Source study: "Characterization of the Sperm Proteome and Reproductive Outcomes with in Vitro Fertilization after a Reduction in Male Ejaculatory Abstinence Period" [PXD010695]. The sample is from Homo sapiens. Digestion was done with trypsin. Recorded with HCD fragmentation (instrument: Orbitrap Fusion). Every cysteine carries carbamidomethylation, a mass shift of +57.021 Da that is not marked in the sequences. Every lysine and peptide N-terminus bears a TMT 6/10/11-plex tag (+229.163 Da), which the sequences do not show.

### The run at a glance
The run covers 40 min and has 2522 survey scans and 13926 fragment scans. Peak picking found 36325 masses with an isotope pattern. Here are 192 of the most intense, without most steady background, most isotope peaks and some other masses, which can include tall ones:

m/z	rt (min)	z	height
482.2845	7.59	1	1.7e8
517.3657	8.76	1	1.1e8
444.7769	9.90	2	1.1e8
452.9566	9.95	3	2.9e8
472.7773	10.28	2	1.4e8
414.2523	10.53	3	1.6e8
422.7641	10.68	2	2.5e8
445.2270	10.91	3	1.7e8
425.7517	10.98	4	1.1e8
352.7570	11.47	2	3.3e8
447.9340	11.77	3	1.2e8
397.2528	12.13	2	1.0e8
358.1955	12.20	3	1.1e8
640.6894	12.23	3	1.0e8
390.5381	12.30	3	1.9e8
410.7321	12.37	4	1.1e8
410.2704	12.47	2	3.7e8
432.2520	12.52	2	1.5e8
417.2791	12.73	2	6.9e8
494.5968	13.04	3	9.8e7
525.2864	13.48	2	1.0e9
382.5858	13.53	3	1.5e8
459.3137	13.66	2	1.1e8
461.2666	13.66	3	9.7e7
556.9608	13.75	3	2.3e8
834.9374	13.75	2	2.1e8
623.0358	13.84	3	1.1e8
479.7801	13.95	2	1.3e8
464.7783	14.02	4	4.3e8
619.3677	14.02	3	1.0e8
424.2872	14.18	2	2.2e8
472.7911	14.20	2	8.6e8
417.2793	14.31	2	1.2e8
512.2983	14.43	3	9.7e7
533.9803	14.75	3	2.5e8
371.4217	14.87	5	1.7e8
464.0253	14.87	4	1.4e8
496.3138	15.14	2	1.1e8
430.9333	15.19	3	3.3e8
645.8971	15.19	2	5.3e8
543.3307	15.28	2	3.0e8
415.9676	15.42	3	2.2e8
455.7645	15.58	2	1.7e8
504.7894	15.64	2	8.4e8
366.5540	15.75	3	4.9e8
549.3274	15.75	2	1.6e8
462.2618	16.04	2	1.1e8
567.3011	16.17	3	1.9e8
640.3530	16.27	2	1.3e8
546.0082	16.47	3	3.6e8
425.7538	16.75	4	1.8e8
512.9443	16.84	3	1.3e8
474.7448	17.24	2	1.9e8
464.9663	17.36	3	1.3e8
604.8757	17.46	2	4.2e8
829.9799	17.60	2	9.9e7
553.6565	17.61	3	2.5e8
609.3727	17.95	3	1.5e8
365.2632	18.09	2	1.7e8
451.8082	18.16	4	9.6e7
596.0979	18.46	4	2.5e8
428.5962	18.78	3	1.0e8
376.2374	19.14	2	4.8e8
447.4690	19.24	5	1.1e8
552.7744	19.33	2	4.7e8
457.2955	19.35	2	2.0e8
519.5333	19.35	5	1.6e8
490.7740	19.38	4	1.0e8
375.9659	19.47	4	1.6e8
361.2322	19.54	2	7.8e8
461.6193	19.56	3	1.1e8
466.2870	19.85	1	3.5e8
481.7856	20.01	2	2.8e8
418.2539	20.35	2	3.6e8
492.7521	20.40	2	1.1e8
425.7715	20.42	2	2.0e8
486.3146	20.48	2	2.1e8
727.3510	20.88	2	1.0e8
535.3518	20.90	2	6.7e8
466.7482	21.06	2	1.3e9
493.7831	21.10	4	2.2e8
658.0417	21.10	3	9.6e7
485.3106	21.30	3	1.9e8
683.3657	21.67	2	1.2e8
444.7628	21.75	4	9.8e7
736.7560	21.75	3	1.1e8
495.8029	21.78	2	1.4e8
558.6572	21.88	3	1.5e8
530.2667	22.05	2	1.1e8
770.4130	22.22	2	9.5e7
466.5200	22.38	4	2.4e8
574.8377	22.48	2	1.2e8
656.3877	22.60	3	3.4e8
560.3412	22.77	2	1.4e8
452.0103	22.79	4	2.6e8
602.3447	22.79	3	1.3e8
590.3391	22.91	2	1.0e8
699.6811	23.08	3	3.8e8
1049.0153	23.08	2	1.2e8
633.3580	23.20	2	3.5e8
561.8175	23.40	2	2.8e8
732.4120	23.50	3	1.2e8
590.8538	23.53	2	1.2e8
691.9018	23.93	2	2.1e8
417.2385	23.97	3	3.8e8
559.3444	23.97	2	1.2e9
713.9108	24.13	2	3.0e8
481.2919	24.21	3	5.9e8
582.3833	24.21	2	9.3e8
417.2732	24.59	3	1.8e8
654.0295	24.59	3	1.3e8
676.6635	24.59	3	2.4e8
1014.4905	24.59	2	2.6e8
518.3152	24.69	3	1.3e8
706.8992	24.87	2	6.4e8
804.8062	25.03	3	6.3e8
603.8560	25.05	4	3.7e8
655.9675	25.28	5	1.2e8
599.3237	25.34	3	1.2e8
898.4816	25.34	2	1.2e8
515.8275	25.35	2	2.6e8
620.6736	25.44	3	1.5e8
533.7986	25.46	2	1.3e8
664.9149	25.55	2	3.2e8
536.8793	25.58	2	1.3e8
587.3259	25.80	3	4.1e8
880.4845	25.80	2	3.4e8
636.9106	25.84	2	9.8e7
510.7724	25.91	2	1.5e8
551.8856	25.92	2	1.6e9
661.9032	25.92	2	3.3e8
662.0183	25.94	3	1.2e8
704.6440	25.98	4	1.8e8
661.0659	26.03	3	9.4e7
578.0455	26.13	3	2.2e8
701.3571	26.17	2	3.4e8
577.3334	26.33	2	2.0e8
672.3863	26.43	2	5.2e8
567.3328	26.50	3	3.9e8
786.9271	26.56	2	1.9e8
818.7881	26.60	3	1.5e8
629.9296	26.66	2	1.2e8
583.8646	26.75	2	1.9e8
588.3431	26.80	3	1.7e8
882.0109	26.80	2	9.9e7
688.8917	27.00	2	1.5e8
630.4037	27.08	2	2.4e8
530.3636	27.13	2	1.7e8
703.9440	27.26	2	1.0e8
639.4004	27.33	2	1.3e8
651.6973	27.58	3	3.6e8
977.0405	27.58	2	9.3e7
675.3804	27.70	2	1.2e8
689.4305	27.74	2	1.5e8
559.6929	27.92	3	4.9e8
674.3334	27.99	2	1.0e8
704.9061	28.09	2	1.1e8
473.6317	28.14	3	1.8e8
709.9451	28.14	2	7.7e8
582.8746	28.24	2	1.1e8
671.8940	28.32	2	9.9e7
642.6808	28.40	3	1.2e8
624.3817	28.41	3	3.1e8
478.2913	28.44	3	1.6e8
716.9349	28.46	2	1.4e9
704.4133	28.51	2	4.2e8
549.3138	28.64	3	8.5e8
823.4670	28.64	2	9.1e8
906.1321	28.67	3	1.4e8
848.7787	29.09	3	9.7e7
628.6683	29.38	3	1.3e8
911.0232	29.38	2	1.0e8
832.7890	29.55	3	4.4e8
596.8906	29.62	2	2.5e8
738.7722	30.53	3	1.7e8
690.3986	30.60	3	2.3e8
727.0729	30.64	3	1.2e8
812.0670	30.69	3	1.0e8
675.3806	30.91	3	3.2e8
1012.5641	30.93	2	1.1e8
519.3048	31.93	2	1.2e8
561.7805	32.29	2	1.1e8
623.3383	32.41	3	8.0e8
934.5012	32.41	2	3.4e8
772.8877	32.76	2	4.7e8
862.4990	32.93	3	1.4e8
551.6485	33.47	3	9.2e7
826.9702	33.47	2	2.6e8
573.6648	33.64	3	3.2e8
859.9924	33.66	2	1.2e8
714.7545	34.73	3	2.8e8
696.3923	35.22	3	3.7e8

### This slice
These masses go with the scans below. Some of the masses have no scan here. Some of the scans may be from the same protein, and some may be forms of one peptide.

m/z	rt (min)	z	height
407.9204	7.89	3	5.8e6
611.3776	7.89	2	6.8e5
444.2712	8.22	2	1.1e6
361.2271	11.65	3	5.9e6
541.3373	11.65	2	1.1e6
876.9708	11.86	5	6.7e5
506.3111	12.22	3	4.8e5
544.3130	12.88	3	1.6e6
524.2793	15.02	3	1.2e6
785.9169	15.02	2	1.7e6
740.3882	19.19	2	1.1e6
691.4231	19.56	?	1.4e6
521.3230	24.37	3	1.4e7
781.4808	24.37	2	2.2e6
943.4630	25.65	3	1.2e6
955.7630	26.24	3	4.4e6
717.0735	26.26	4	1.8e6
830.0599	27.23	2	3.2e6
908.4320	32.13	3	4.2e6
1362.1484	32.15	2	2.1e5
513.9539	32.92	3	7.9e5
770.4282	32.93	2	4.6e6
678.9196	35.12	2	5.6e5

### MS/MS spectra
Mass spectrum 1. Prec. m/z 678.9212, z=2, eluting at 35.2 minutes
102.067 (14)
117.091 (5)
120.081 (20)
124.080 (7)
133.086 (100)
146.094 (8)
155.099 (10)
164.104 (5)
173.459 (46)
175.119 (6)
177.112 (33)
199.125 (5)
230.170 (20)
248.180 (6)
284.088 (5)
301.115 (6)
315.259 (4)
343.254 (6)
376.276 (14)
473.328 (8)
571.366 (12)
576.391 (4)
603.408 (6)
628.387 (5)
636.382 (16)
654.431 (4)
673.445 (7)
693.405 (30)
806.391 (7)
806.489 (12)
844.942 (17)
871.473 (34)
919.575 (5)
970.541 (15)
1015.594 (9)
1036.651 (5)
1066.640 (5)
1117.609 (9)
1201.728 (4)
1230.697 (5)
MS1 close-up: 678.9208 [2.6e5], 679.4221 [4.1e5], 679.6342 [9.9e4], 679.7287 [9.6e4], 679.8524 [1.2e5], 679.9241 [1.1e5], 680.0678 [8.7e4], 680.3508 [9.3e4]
Best candidate: no reliable match

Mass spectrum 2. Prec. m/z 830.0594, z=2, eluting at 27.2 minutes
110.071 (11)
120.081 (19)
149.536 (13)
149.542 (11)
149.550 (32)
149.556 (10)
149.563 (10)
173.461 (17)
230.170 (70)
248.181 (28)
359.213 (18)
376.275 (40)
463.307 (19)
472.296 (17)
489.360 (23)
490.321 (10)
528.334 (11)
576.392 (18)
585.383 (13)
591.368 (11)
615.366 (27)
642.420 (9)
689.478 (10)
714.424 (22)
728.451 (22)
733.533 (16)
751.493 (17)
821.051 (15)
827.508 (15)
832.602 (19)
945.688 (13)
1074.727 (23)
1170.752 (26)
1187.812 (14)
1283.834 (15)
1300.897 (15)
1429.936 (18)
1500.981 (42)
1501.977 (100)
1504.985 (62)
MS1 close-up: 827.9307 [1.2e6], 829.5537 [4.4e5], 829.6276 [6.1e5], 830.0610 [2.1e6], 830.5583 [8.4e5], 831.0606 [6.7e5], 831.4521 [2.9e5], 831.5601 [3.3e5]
Best candidate: ELLEIVKK
Assignment confidence: 99%
Ions assigned: 230.17: cleaved tag | 376.28: y1 | 1074.73: y5 | 714.42: b4 | 832.60: y3 | 359.21: b1 | 472.30: b2 | 733.53: y2 | 1283.83: b7 | 821.05: parent-H2O²⁺ | 827.51: b5 | 1300.90: y7 | 1187.81: y6 | 585.38: b3 | 945.69: y4 | 642.42: b7²⁺

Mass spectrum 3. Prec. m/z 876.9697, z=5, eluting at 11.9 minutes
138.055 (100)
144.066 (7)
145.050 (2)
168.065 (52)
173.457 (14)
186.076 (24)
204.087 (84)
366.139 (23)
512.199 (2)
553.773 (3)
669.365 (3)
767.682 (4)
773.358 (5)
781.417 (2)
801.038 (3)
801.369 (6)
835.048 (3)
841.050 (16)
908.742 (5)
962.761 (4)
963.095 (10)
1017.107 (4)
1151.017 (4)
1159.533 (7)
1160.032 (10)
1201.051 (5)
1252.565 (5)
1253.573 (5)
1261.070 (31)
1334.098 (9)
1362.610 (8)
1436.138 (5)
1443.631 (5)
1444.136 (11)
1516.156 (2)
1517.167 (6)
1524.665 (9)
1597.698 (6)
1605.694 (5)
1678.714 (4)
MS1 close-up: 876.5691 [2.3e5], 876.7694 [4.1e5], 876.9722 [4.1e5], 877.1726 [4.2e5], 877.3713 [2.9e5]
Best candidate: unknown

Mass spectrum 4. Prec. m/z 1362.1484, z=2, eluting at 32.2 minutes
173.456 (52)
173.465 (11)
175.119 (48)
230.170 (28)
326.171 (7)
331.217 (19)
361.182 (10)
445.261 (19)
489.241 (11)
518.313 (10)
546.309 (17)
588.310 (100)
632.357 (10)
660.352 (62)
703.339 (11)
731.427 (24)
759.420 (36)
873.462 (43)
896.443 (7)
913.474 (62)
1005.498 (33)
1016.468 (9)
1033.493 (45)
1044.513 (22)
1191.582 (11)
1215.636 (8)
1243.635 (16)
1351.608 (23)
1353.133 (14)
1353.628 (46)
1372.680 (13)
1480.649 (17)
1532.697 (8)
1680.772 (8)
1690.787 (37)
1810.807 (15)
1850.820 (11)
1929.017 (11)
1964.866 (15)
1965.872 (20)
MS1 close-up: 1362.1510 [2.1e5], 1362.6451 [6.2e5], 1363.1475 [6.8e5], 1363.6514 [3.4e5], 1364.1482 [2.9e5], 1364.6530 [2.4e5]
Best candidate: TNTNVNCPIECFMPLDVQADR
Assignment confidence: 99%
Ions assigned: 588.31: y5 | 660.35: b4 | 913.47: y8 | 175.12: y1 | 1353.63: parent-NH3²⁺ | 1033.49: b7 | 873.46: b6 | 1690.79: y14 | 759.42: b5 | 1005.50: a7 | 230.17: cleaved tag | 731.43: a5 | 1351.61: y11 | 1044.51: y9 | 1965.87: y16 iso1 | 445.26: b2 | 331.22: b1 | 546.31: b3 | 1480.65: y12 | 1243.64: b9 | 1810.81: b13 | 1964.87: y16 | 1353.13: parent-H2O²⁺ | 1372.68: b10 | 703.34: y6 | 489.24: y4 | 1191.58: y10 | 1850.82: y15 | 361.18: y3 | 632.36: a4 | 518.31: a3 | 1016.47: b7-NH3 | 1215.64: a9 | 1532.70: b11 | 326.17: int. PLD | 896.44: y8-NH3

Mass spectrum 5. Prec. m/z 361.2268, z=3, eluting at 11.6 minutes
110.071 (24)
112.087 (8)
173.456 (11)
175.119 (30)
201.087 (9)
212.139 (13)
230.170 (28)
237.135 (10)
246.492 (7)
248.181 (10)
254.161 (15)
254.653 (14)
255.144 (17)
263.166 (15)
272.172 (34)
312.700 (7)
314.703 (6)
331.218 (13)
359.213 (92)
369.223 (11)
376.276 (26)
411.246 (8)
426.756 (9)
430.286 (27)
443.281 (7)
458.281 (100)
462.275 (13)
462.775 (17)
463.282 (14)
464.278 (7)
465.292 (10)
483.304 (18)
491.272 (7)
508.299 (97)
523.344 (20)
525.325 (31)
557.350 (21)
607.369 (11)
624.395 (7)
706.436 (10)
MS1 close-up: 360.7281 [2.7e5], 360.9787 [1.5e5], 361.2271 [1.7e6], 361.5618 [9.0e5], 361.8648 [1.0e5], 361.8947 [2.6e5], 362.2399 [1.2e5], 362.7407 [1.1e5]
Best candidate: EVVPRPR
Assignment confidence: 98%
Ions assigned: 458.28: b2 | 508.30: y4-NH3 | 359.21: b1 | 272.17: y2 | 525.33: y4 | 175.12: y1 | 230.17: cleaved tag | 430.29: a2 | 557.35: b3 | 255.14: y2-NH3 | 263.17: y4²⁺ | 254.16: y2-H2O | 254.65: y4-NH3²⁺ | 331.22: a1 | 607.37: y5-NH3 | 706.44: y6-NH3 | 411.25: y3-NH3 | 112.09: immonium R-NH3 | 624.40: y5 | 312.70: y5²⁺

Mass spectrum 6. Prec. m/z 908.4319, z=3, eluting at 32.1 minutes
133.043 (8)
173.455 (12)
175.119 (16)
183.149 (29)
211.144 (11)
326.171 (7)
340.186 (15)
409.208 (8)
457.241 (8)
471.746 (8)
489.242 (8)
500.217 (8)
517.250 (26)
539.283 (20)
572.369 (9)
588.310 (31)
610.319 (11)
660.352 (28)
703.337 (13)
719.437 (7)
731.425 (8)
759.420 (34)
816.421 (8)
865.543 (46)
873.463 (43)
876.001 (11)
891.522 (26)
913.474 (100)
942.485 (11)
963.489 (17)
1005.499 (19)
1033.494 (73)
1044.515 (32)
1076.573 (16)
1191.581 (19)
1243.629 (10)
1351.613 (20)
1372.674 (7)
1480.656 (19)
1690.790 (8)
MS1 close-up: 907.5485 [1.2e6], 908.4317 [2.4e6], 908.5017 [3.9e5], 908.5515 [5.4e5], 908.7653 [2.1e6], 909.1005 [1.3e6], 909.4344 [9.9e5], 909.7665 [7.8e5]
Same neutral mass as scan 4, at another charge and at about the same time. The peaks in common include that scan's y5, y6, y8, y9, y10, y11, y12 and y14.
Best candidate: TNTNVNCPIECFMPLDVQADR
Assignment confidence: 99%
Ions assigned: 913.47: y8 | 1033.49: b7 | 873.46: b6 | 759.42: b5 | 1044.52: y9 | 588.31: y5 | 183.15: int. PI-CO | 660.35: b4 | 1351.61: y11 | 1480.66: y12 | 1191.58: y10 | 1005.50: a7 | 175.12: y1 | 340.19: int. PIE | 703.34: y6 | 211.14: int. PI | 1243.63: b9 | 457.24: y8²⁺ | 731.43: a5 | 133.04: immonium C(cam) | 500.22: int. CPIE | 816.42: y7 | 1690.79: y14 | 489.24: y4 | 1372.67: b10 | 326.17: int. PLD

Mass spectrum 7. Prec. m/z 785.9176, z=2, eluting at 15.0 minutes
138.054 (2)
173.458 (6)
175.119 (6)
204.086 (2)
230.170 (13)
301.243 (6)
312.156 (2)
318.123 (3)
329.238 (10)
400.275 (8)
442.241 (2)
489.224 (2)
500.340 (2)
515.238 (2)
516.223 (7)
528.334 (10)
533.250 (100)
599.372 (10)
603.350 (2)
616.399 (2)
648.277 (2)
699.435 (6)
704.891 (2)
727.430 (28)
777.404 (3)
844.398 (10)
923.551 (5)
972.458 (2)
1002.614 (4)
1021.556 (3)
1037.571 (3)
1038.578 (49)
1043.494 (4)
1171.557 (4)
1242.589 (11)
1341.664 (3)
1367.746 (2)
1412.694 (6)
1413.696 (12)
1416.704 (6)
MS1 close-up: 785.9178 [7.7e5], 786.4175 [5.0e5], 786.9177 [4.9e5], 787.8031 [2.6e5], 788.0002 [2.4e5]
Best candidate: VAQAQPVDPTCR
Assignment confidence: 99%
Ions assigned: 533.25: y4 | 1038.58: b8 | 727.43: b5 | 230.17: cleaved tag | 1242.59: y11 | 329.24: b1 | 844.40: y7 | 528.33: b3 | 599.37: b4 | 400.28: b2 | 516.22: y4-NH3 | 301.24: a1 | 175.12: y1 | 699.44: a5 | 923.55: b7 | 1043.49: y9 | 1171.56: y10 | 777.40: parent-NH3²⁺ | 1021.56: b8-NH3 | 318.12: y2-NH3 | 312.16: int. PVD | 515.24: y4-H2O | 972.46: y8 | 648.28: y5 | 500.34: a3

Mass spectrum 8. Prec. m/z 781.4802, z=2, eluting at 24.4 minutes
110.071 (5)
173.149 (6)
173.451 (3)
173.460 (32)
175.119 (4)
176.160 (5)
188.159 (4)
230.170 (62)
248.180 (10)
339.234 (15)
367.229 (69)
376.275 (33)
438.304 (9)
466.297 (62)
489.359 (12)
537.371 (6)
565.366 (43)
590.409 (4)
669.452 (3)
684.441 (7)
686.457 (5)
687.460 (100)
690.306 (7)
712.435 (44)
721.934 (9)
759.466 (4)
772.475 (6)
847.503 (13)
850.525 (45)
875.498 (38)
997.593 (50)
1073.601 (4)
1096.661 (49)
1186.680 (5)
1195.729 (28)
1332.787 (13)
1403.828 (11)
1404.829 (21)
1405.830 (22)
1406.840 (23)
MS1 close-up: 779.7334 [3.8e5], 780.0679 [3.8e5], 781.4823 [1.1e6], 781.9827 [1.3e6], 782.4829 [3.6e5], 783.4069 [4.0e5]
Best candidate: HVVFYPTLK
Assignment confidence: 99%
Ions assigned: 687.46: y4 | 367.23: b1 | 466.30: b2 | 230.17: cleaved tag | 997.59: y6 | 1096.66: y7 | 850.53: y5 | 712.44: b4 | 565.37: b3 | 875.50: b5 | 376.28: y1 | 1195.73: y8 | 339.23: a1 | 847.50: a5 | 489.36: y2 | 438.30: a2 | 684.44: a4 | 772.48: parent-H2O²⁺ | 537.37: a3 | 1186.68: b8 | 110.07: immonium H | 590.41: y3 | 1073.60: b7 | 669.45: y4-H2O

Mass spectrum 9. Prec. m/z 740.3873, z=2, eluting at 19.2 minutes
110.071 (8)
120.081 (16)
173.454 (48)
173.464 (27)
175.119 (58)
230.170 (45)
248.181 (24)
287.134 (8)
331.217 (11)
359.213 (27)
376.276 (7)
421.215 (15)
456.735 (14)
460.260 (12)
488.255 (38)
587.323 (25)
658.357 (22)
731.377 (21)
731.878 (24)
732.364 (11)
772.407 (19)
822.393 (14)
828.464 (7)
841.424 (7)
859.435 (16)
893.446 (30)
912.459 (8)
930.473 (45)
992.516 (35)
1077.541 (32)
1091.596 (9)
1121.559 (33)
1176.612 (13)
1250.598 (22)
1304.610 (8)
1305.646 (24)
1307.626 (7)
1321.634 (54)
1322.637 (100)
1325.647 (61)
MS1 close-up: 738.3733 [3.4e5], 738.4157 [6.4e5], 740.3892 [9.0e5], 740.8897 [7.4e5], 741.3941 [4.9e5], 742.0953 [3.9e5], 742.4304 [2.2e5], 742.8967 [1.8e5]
Best candidate: EQ(deam)VANSAFVER
Assignment confidence: 99%
Ions assigned: 175.12: y1 | 930.47: b7 | 230.17: cleaved tag | 488.26: b2 | 992.52: y9 | 1121.56: y10 | 1077.54: b8 | 893.45: y8 | 359.21: b1 | 587.32: b3 | 731.88: parent-NH3²⁺ | 1305.65: b10 | 658.36: b4 | 731.38: parent-H2O²⁺ | 772.41: b5 | 859.44: b6 | 120.08: immonium F | 1176.61: b9 | 460.26: a2 | 331.22: a1 | 912.46: b7-H2O | 287.13: y2-NH3 | 841.42: b6-H2O

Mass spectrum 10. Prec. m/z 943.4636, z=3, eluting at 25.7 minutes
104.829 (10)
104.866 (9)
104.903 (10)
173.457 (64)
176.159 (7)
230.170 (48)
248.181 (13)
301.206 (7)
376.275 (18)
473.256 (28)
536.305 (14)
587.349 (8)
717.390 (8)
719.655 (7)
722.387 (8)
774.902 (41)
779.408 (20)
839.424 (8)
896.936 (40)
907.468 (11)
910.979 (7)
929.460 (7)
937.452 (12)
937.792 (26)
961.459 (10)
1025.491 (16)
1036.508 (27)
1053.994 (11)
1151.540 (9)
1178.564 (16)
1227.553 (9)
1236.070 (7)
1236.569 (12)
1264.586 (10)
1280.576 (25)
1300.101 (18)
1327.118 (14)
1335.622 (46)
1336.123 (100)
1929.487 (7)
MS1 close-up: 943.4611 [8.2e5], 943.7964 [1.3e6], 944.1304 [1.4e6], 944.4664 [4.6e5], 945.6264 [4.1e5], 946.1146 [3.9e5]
Best candidate: AGDELTKMEDEDEQGWCK
Assignment confidence: 99%
Ions assigned: 230.17: cleaved tag | 774.90: b10²⁺ | 896.94: b12²⁺ | 473.26: b3 | 1036.51: y6 | 937.79: parent-NH3³⁺ | 1280.58: y8 | 779.41: y4 | 376.28: y1 | 1178.56: y15²⁺ | 1025.49: b14²⁺ | 536.31: y2 | 937.45: parent-H2O³⁺ | 1236.57: y16²⁺ iso1 | 907.47: y5 | 1053.99: b15²⁺ | 961.46: b13²⁺ | 1264.59: y17²⁺ | 1151.54: y7 | 1227.55: y16-NH3²⁺ | 587.35: b7²⁺ | 839.42: b11²⁺ | 717.39: b9²⁺ | 722.39: y3 | 301.21: b1 | 1236.07: y16²⁺

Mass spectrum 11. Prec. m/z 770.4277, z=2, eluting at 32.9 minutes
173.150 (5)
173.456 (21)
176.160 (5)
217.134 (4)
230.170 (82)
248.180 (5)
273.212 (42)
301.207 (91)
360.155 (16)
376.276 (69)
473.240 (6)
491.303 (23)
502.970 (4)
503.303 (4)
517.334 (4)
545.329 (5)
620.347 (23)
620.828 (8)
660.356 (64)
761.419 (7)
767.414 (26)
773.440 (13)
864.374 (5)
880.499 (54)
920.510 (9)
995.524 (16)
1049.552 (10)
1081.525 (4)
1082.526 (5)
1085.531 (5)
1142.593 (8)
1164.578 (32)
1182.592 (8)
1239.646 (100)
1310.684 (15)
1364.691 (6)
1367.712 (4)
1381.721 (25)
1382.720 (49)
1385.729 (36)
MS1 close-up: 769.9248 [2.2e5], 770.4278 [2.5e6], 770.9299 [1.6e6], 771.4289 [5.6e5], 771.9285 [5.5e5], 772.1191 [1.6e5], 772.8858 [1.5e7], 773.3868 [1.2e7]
Best candidate: APFDLFEN(deam)K
Assignment confidence: 99%
Ions assigned: 1239.65: y8 | 301.21: b1 | 230.17: cleaved tag | 376.28: y1 | 660.36: b4 | 880.50: y5 | 273.21: a1 | 1164.58: b8 | 767.41: y4 | 620.35: y3 | 491.30: y2 | 995.52: y6 | 360.16: int. PFD | 773.44: b5 | 1049.55: b7 | 920.51: b6 | 1142.59: y7 | 761.42: parent-H2O²⁺ | 473.24: int. PFDL | 545.33: b3 | 517.33: a3

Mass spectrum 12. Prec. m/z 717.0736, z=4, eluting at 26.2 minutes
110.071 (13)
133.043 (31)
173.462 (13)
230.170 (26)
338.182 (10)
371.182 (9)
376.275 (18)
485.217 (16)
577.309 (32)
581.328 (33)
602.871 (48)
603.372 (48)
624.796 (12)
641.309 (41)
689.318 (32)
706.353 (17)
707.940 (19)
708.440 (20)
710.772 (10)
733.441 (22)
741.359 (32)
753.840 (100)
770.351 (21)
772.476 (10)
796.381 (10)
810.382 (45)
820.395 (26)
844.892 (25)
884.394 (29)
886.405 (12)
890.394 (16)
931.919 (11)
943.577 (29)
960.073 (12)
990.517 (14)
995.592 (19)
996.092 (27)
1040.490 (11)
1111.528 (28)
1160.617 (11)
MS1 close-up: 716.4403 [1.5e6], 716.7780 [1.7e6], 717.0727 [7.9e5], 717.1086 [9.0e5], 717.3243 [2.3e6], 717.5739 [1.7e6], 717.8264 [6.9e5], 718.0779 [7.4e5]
Best candidate: FGFCPMAAHEEICTTNEGVM(ox)YR
Assignment confidence: 99%
Ions assigned: 753.84: b11²⁺ | 810.38: b12²⁺ | 641.31: y5 | 581.33: b3 | 741.36: b4 | 577.31: y5-CH4SO | 689.32: b10²⁺ | 133.04: immonium C(cam) | 884.39: y7 | 1111.53: b8 | 820.40: b5-H2O | 230.17: cleaved tag | 770.35: y6 | 706.35: y6-CH4SO | 890.39: b13²⁺ | 485.22: y3 | 110.07: immonium H | 624.80: b9²⁺ | 931.92: b14-H2O²⁺ | 1040.49: b7 | 338.18: y2

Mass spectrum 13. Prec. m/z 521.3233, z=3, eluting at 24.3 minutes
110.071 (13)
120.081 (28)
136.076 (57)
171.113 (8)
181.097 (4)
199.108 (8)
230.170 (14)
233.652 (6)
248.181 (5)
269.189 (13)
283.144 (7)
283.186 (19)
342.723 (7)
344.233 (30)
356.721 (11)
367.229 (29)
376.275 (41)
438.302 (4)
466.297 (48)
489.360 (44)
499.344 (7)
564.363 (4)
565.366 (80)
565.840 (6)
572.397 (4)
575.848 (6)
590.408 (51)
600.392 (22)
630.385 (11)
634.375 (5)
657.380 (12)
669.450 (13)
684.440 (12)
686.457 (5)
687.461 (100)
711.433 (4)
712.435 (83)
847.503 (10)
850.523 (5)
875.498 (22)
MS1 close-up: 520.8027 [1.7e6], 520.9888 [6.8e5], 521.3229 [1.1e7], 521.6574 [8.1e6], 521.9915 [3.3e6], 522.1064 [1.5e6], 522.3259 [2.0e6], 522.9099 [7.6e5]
Same neutral mass as scan 8, at another charge and at about the same time. Recurring here: scan 8's b3, b4, b5, y1, y2, y3, y4 and y5.
Best candidate: HVVFYPTLK
Assignment confidence: 99%
Ions assigned: 687.46: y4 | 712.44: b4 | 565.37: b3 | 136.08: immonium Y | 590.41: y3 | 466.30: b2 | 489.36: y2 | 376.28: y1 | 344.23: y4²⁺ | 367.23: b1 | 120.08: immonium F | 875.50: b5 | 283.19: b3²⁺ | 230.17: cleaved tag | 110.07: immonium H | 669.45: y4-H2O | 684.44: a4 | 356.72: b4²⁺ | 847.50: a5 | 171.11: int. PT-CO | 199.11: int. PT | 233.65: b2²⁺ | 850.52: y5 | 181.10: int. PT-H2O | 438.30: a2 | 572.40: y3-H2O

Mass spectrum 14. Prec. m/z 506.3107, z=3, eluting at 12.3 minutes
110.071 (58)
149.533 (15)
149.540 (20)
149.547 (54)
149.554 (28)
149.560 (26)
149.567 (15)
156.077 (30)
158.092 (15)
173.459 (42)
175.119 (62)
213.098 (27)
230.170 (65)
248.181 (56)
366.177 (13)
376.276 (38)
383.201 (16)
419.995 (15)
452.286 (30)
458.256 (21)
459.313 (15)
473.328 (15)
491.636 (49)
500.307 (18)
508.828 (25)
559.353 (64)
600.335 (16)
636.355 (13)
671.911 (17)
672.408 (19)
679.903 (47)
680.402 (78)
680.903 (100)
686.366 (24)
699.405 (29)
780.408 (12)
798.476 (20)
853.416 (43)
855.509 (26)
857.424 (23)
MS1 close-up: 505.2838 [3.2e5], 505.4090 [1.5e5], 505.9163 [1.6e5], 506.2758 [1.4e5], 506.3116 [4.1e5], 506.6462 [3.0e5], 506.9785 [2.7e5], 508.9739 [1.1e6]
Best candidate: KTSQLTPQR
Assignment confidence: 95%
Ions assigned: 230.17: cleaved tag | 559.35: b6²⁺ | 175.12: y1 | 452.29: b4²⁺ | 508.83: b5²⁺ | 672.41: b8²⁺ iso1 | 500.31: parent-H2O³⁺ | 671.91: b8²⁺ | 383.20: y3-NH3 | 158.09: y1-NH3

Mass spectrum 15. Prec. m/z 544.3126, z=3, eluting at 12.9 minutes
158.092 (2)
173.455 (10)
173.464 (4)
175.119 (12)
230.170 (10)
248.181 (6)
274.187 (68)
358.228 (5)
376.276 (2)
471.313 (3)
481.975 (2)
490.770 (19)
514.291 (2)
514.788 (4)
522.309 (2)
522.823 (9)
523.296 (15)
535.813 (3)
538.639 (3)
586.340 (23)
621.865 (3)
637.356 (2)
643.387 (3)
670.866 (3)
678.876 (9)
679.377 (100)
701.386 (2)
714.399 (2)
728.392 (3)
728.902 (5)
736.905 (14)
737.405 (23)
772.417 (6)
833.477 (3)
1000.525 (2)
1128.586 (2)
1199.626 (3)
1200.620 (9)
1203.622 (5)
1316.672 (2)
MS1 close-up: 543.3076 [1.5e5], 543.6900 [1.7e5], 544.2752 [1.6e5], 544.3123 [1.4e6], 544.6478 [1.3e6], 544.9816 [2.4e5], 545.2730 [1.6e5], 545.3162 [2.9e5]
Best candidate: QLDQGNKDVR
Assignment confidence: 99%
Ions assigned: 679.38: b8²⁺ | 274.19: y2 | 586.34: b3 | 523.30: y7²⁺ | 175.12: y1 | 230.17: cleaved tag | 358.23: b1 | 514.79: y7-NH3²⁺ | 670.87: b8-NH3²⁺ | 471.31: b2 | 538.64: parent-NH3³⁺ | 621.87: b7²⁺ | 158.09: y1-NH3 | 514.29: y7-H2O²⁺ | 714.40: b4 | 637.36: y9²⁺

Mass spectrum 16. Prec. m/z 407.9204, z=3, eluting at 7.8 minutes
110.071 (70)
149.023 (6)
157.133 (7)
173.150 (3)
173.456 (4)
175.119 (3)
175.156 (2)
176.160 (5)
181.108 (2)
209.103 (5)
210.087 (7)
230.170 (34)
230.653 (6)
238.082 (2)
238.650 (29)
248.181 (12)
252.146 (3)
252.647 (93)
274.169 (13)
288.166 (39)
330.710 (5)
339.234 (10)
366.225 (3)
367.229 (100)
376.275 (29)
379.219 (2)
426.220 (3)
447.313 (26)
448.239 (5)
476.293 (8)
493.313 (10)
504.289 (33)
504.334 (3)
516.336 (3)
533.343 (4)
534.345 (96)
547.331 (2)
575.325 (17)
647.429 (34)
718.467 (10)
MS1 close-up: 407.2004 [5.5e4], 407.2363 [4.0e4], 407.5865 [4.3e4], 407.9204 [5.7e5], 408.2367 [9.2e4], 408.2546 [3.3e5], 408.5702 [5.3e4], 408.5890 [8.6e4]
Best candidate: HHAISAK
Assignment confidence: 99%
Ions assigned: 367.23: b1 | 534.35: y3 | 252.65: b2²⁺ | 110.07: immonium H | 288.17: b3²⁺ | 647.43: y4 | 230.17: cleaved tag | 504.29: b2 | 376.28: y1 | 447.31: y2 | 575.33: b3 | 339.23: a1 | 718.47: y5 | 476.29: a2 | 209.10: int. HA | 516.34: y3-H2O | 547.33: a3 | 181.11: int. HA-CO | 379.22: b5-H2O²⁺

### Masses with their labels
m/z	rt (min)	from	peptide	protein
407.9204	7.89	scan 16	HHAISAK	CANX
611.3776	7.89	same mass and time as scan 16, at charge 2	HHAISAK	CANX
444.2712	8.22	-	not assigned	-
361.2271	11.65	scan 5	EVVPRPR	FN1
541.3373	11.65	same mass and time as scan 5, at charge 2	EVVPRPR	FN1
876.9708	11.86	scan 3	not assigned	-
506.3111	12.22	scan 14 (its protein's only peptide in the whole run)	KTSQLTPQR	IFT46 (rests on one peptide)
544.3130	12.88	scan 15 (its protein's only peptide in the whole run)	QLDQGNKDVR	SPART (rests on one peptide)
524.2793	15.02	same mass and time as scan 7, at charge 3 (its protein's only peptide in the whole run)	VAQAQPVDPTCR	AFMID (rests on one peptide)
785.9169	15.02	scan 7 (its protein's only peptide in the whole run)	VAQAQPVDPTCR	AFMID (rests on one peptide)
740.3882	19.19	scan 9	EQ(deam)VANSAFVER	HSP90AB1 (or a close relative)
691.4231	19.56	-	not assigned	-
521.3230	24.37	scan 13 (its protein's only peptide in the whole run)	HVVFYPTLK	CHID1 (rests on one peptide)
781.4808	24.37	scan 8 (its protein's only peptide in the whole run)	HVVFYPTLK	CHID1 (rests on one peptide)
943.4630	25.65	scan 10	AGDELTKMEDEDEQGWCK	PACSIN2
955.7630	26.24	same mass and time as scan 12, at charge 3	FGFCPMAAHEEICTTNEGVM(ox)YR	FN1
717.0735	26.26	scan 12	FGFCPMAAHEEICTTNEGVM(ox)YR	FN1
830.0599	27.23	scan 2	ELLEIVKK	MAT2A
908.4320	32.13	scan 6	TNTNVNCPIECFMPLDVQADR	FN1
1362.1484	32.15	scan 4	TNTNVNCPIECFMPLDVQADR	FN1
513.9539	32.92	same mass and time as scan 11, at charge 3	APFDLFEN(deam)K	HSP90AB1 (or a close relative)
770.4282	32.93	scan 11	APFDLFEN(deam)K	HSP90AB1 (or a close relative)
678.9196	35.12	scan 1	not assigned	-

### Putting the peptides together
- Scans 4, 5, 6 and 12: 3 peptides of Fibronectin (FN1, P02751). These scans cover residues 458-479, 2037-2043 and 2452-2472 of its 2477 residues.
- Scans 9 and 11: 2 peptides of Heat shock protein HSP 90-beta (HSP90AB1, P08238). These scans cover residues 339-347 and 492-502 of its 724 residues. Each could also come from a close relative.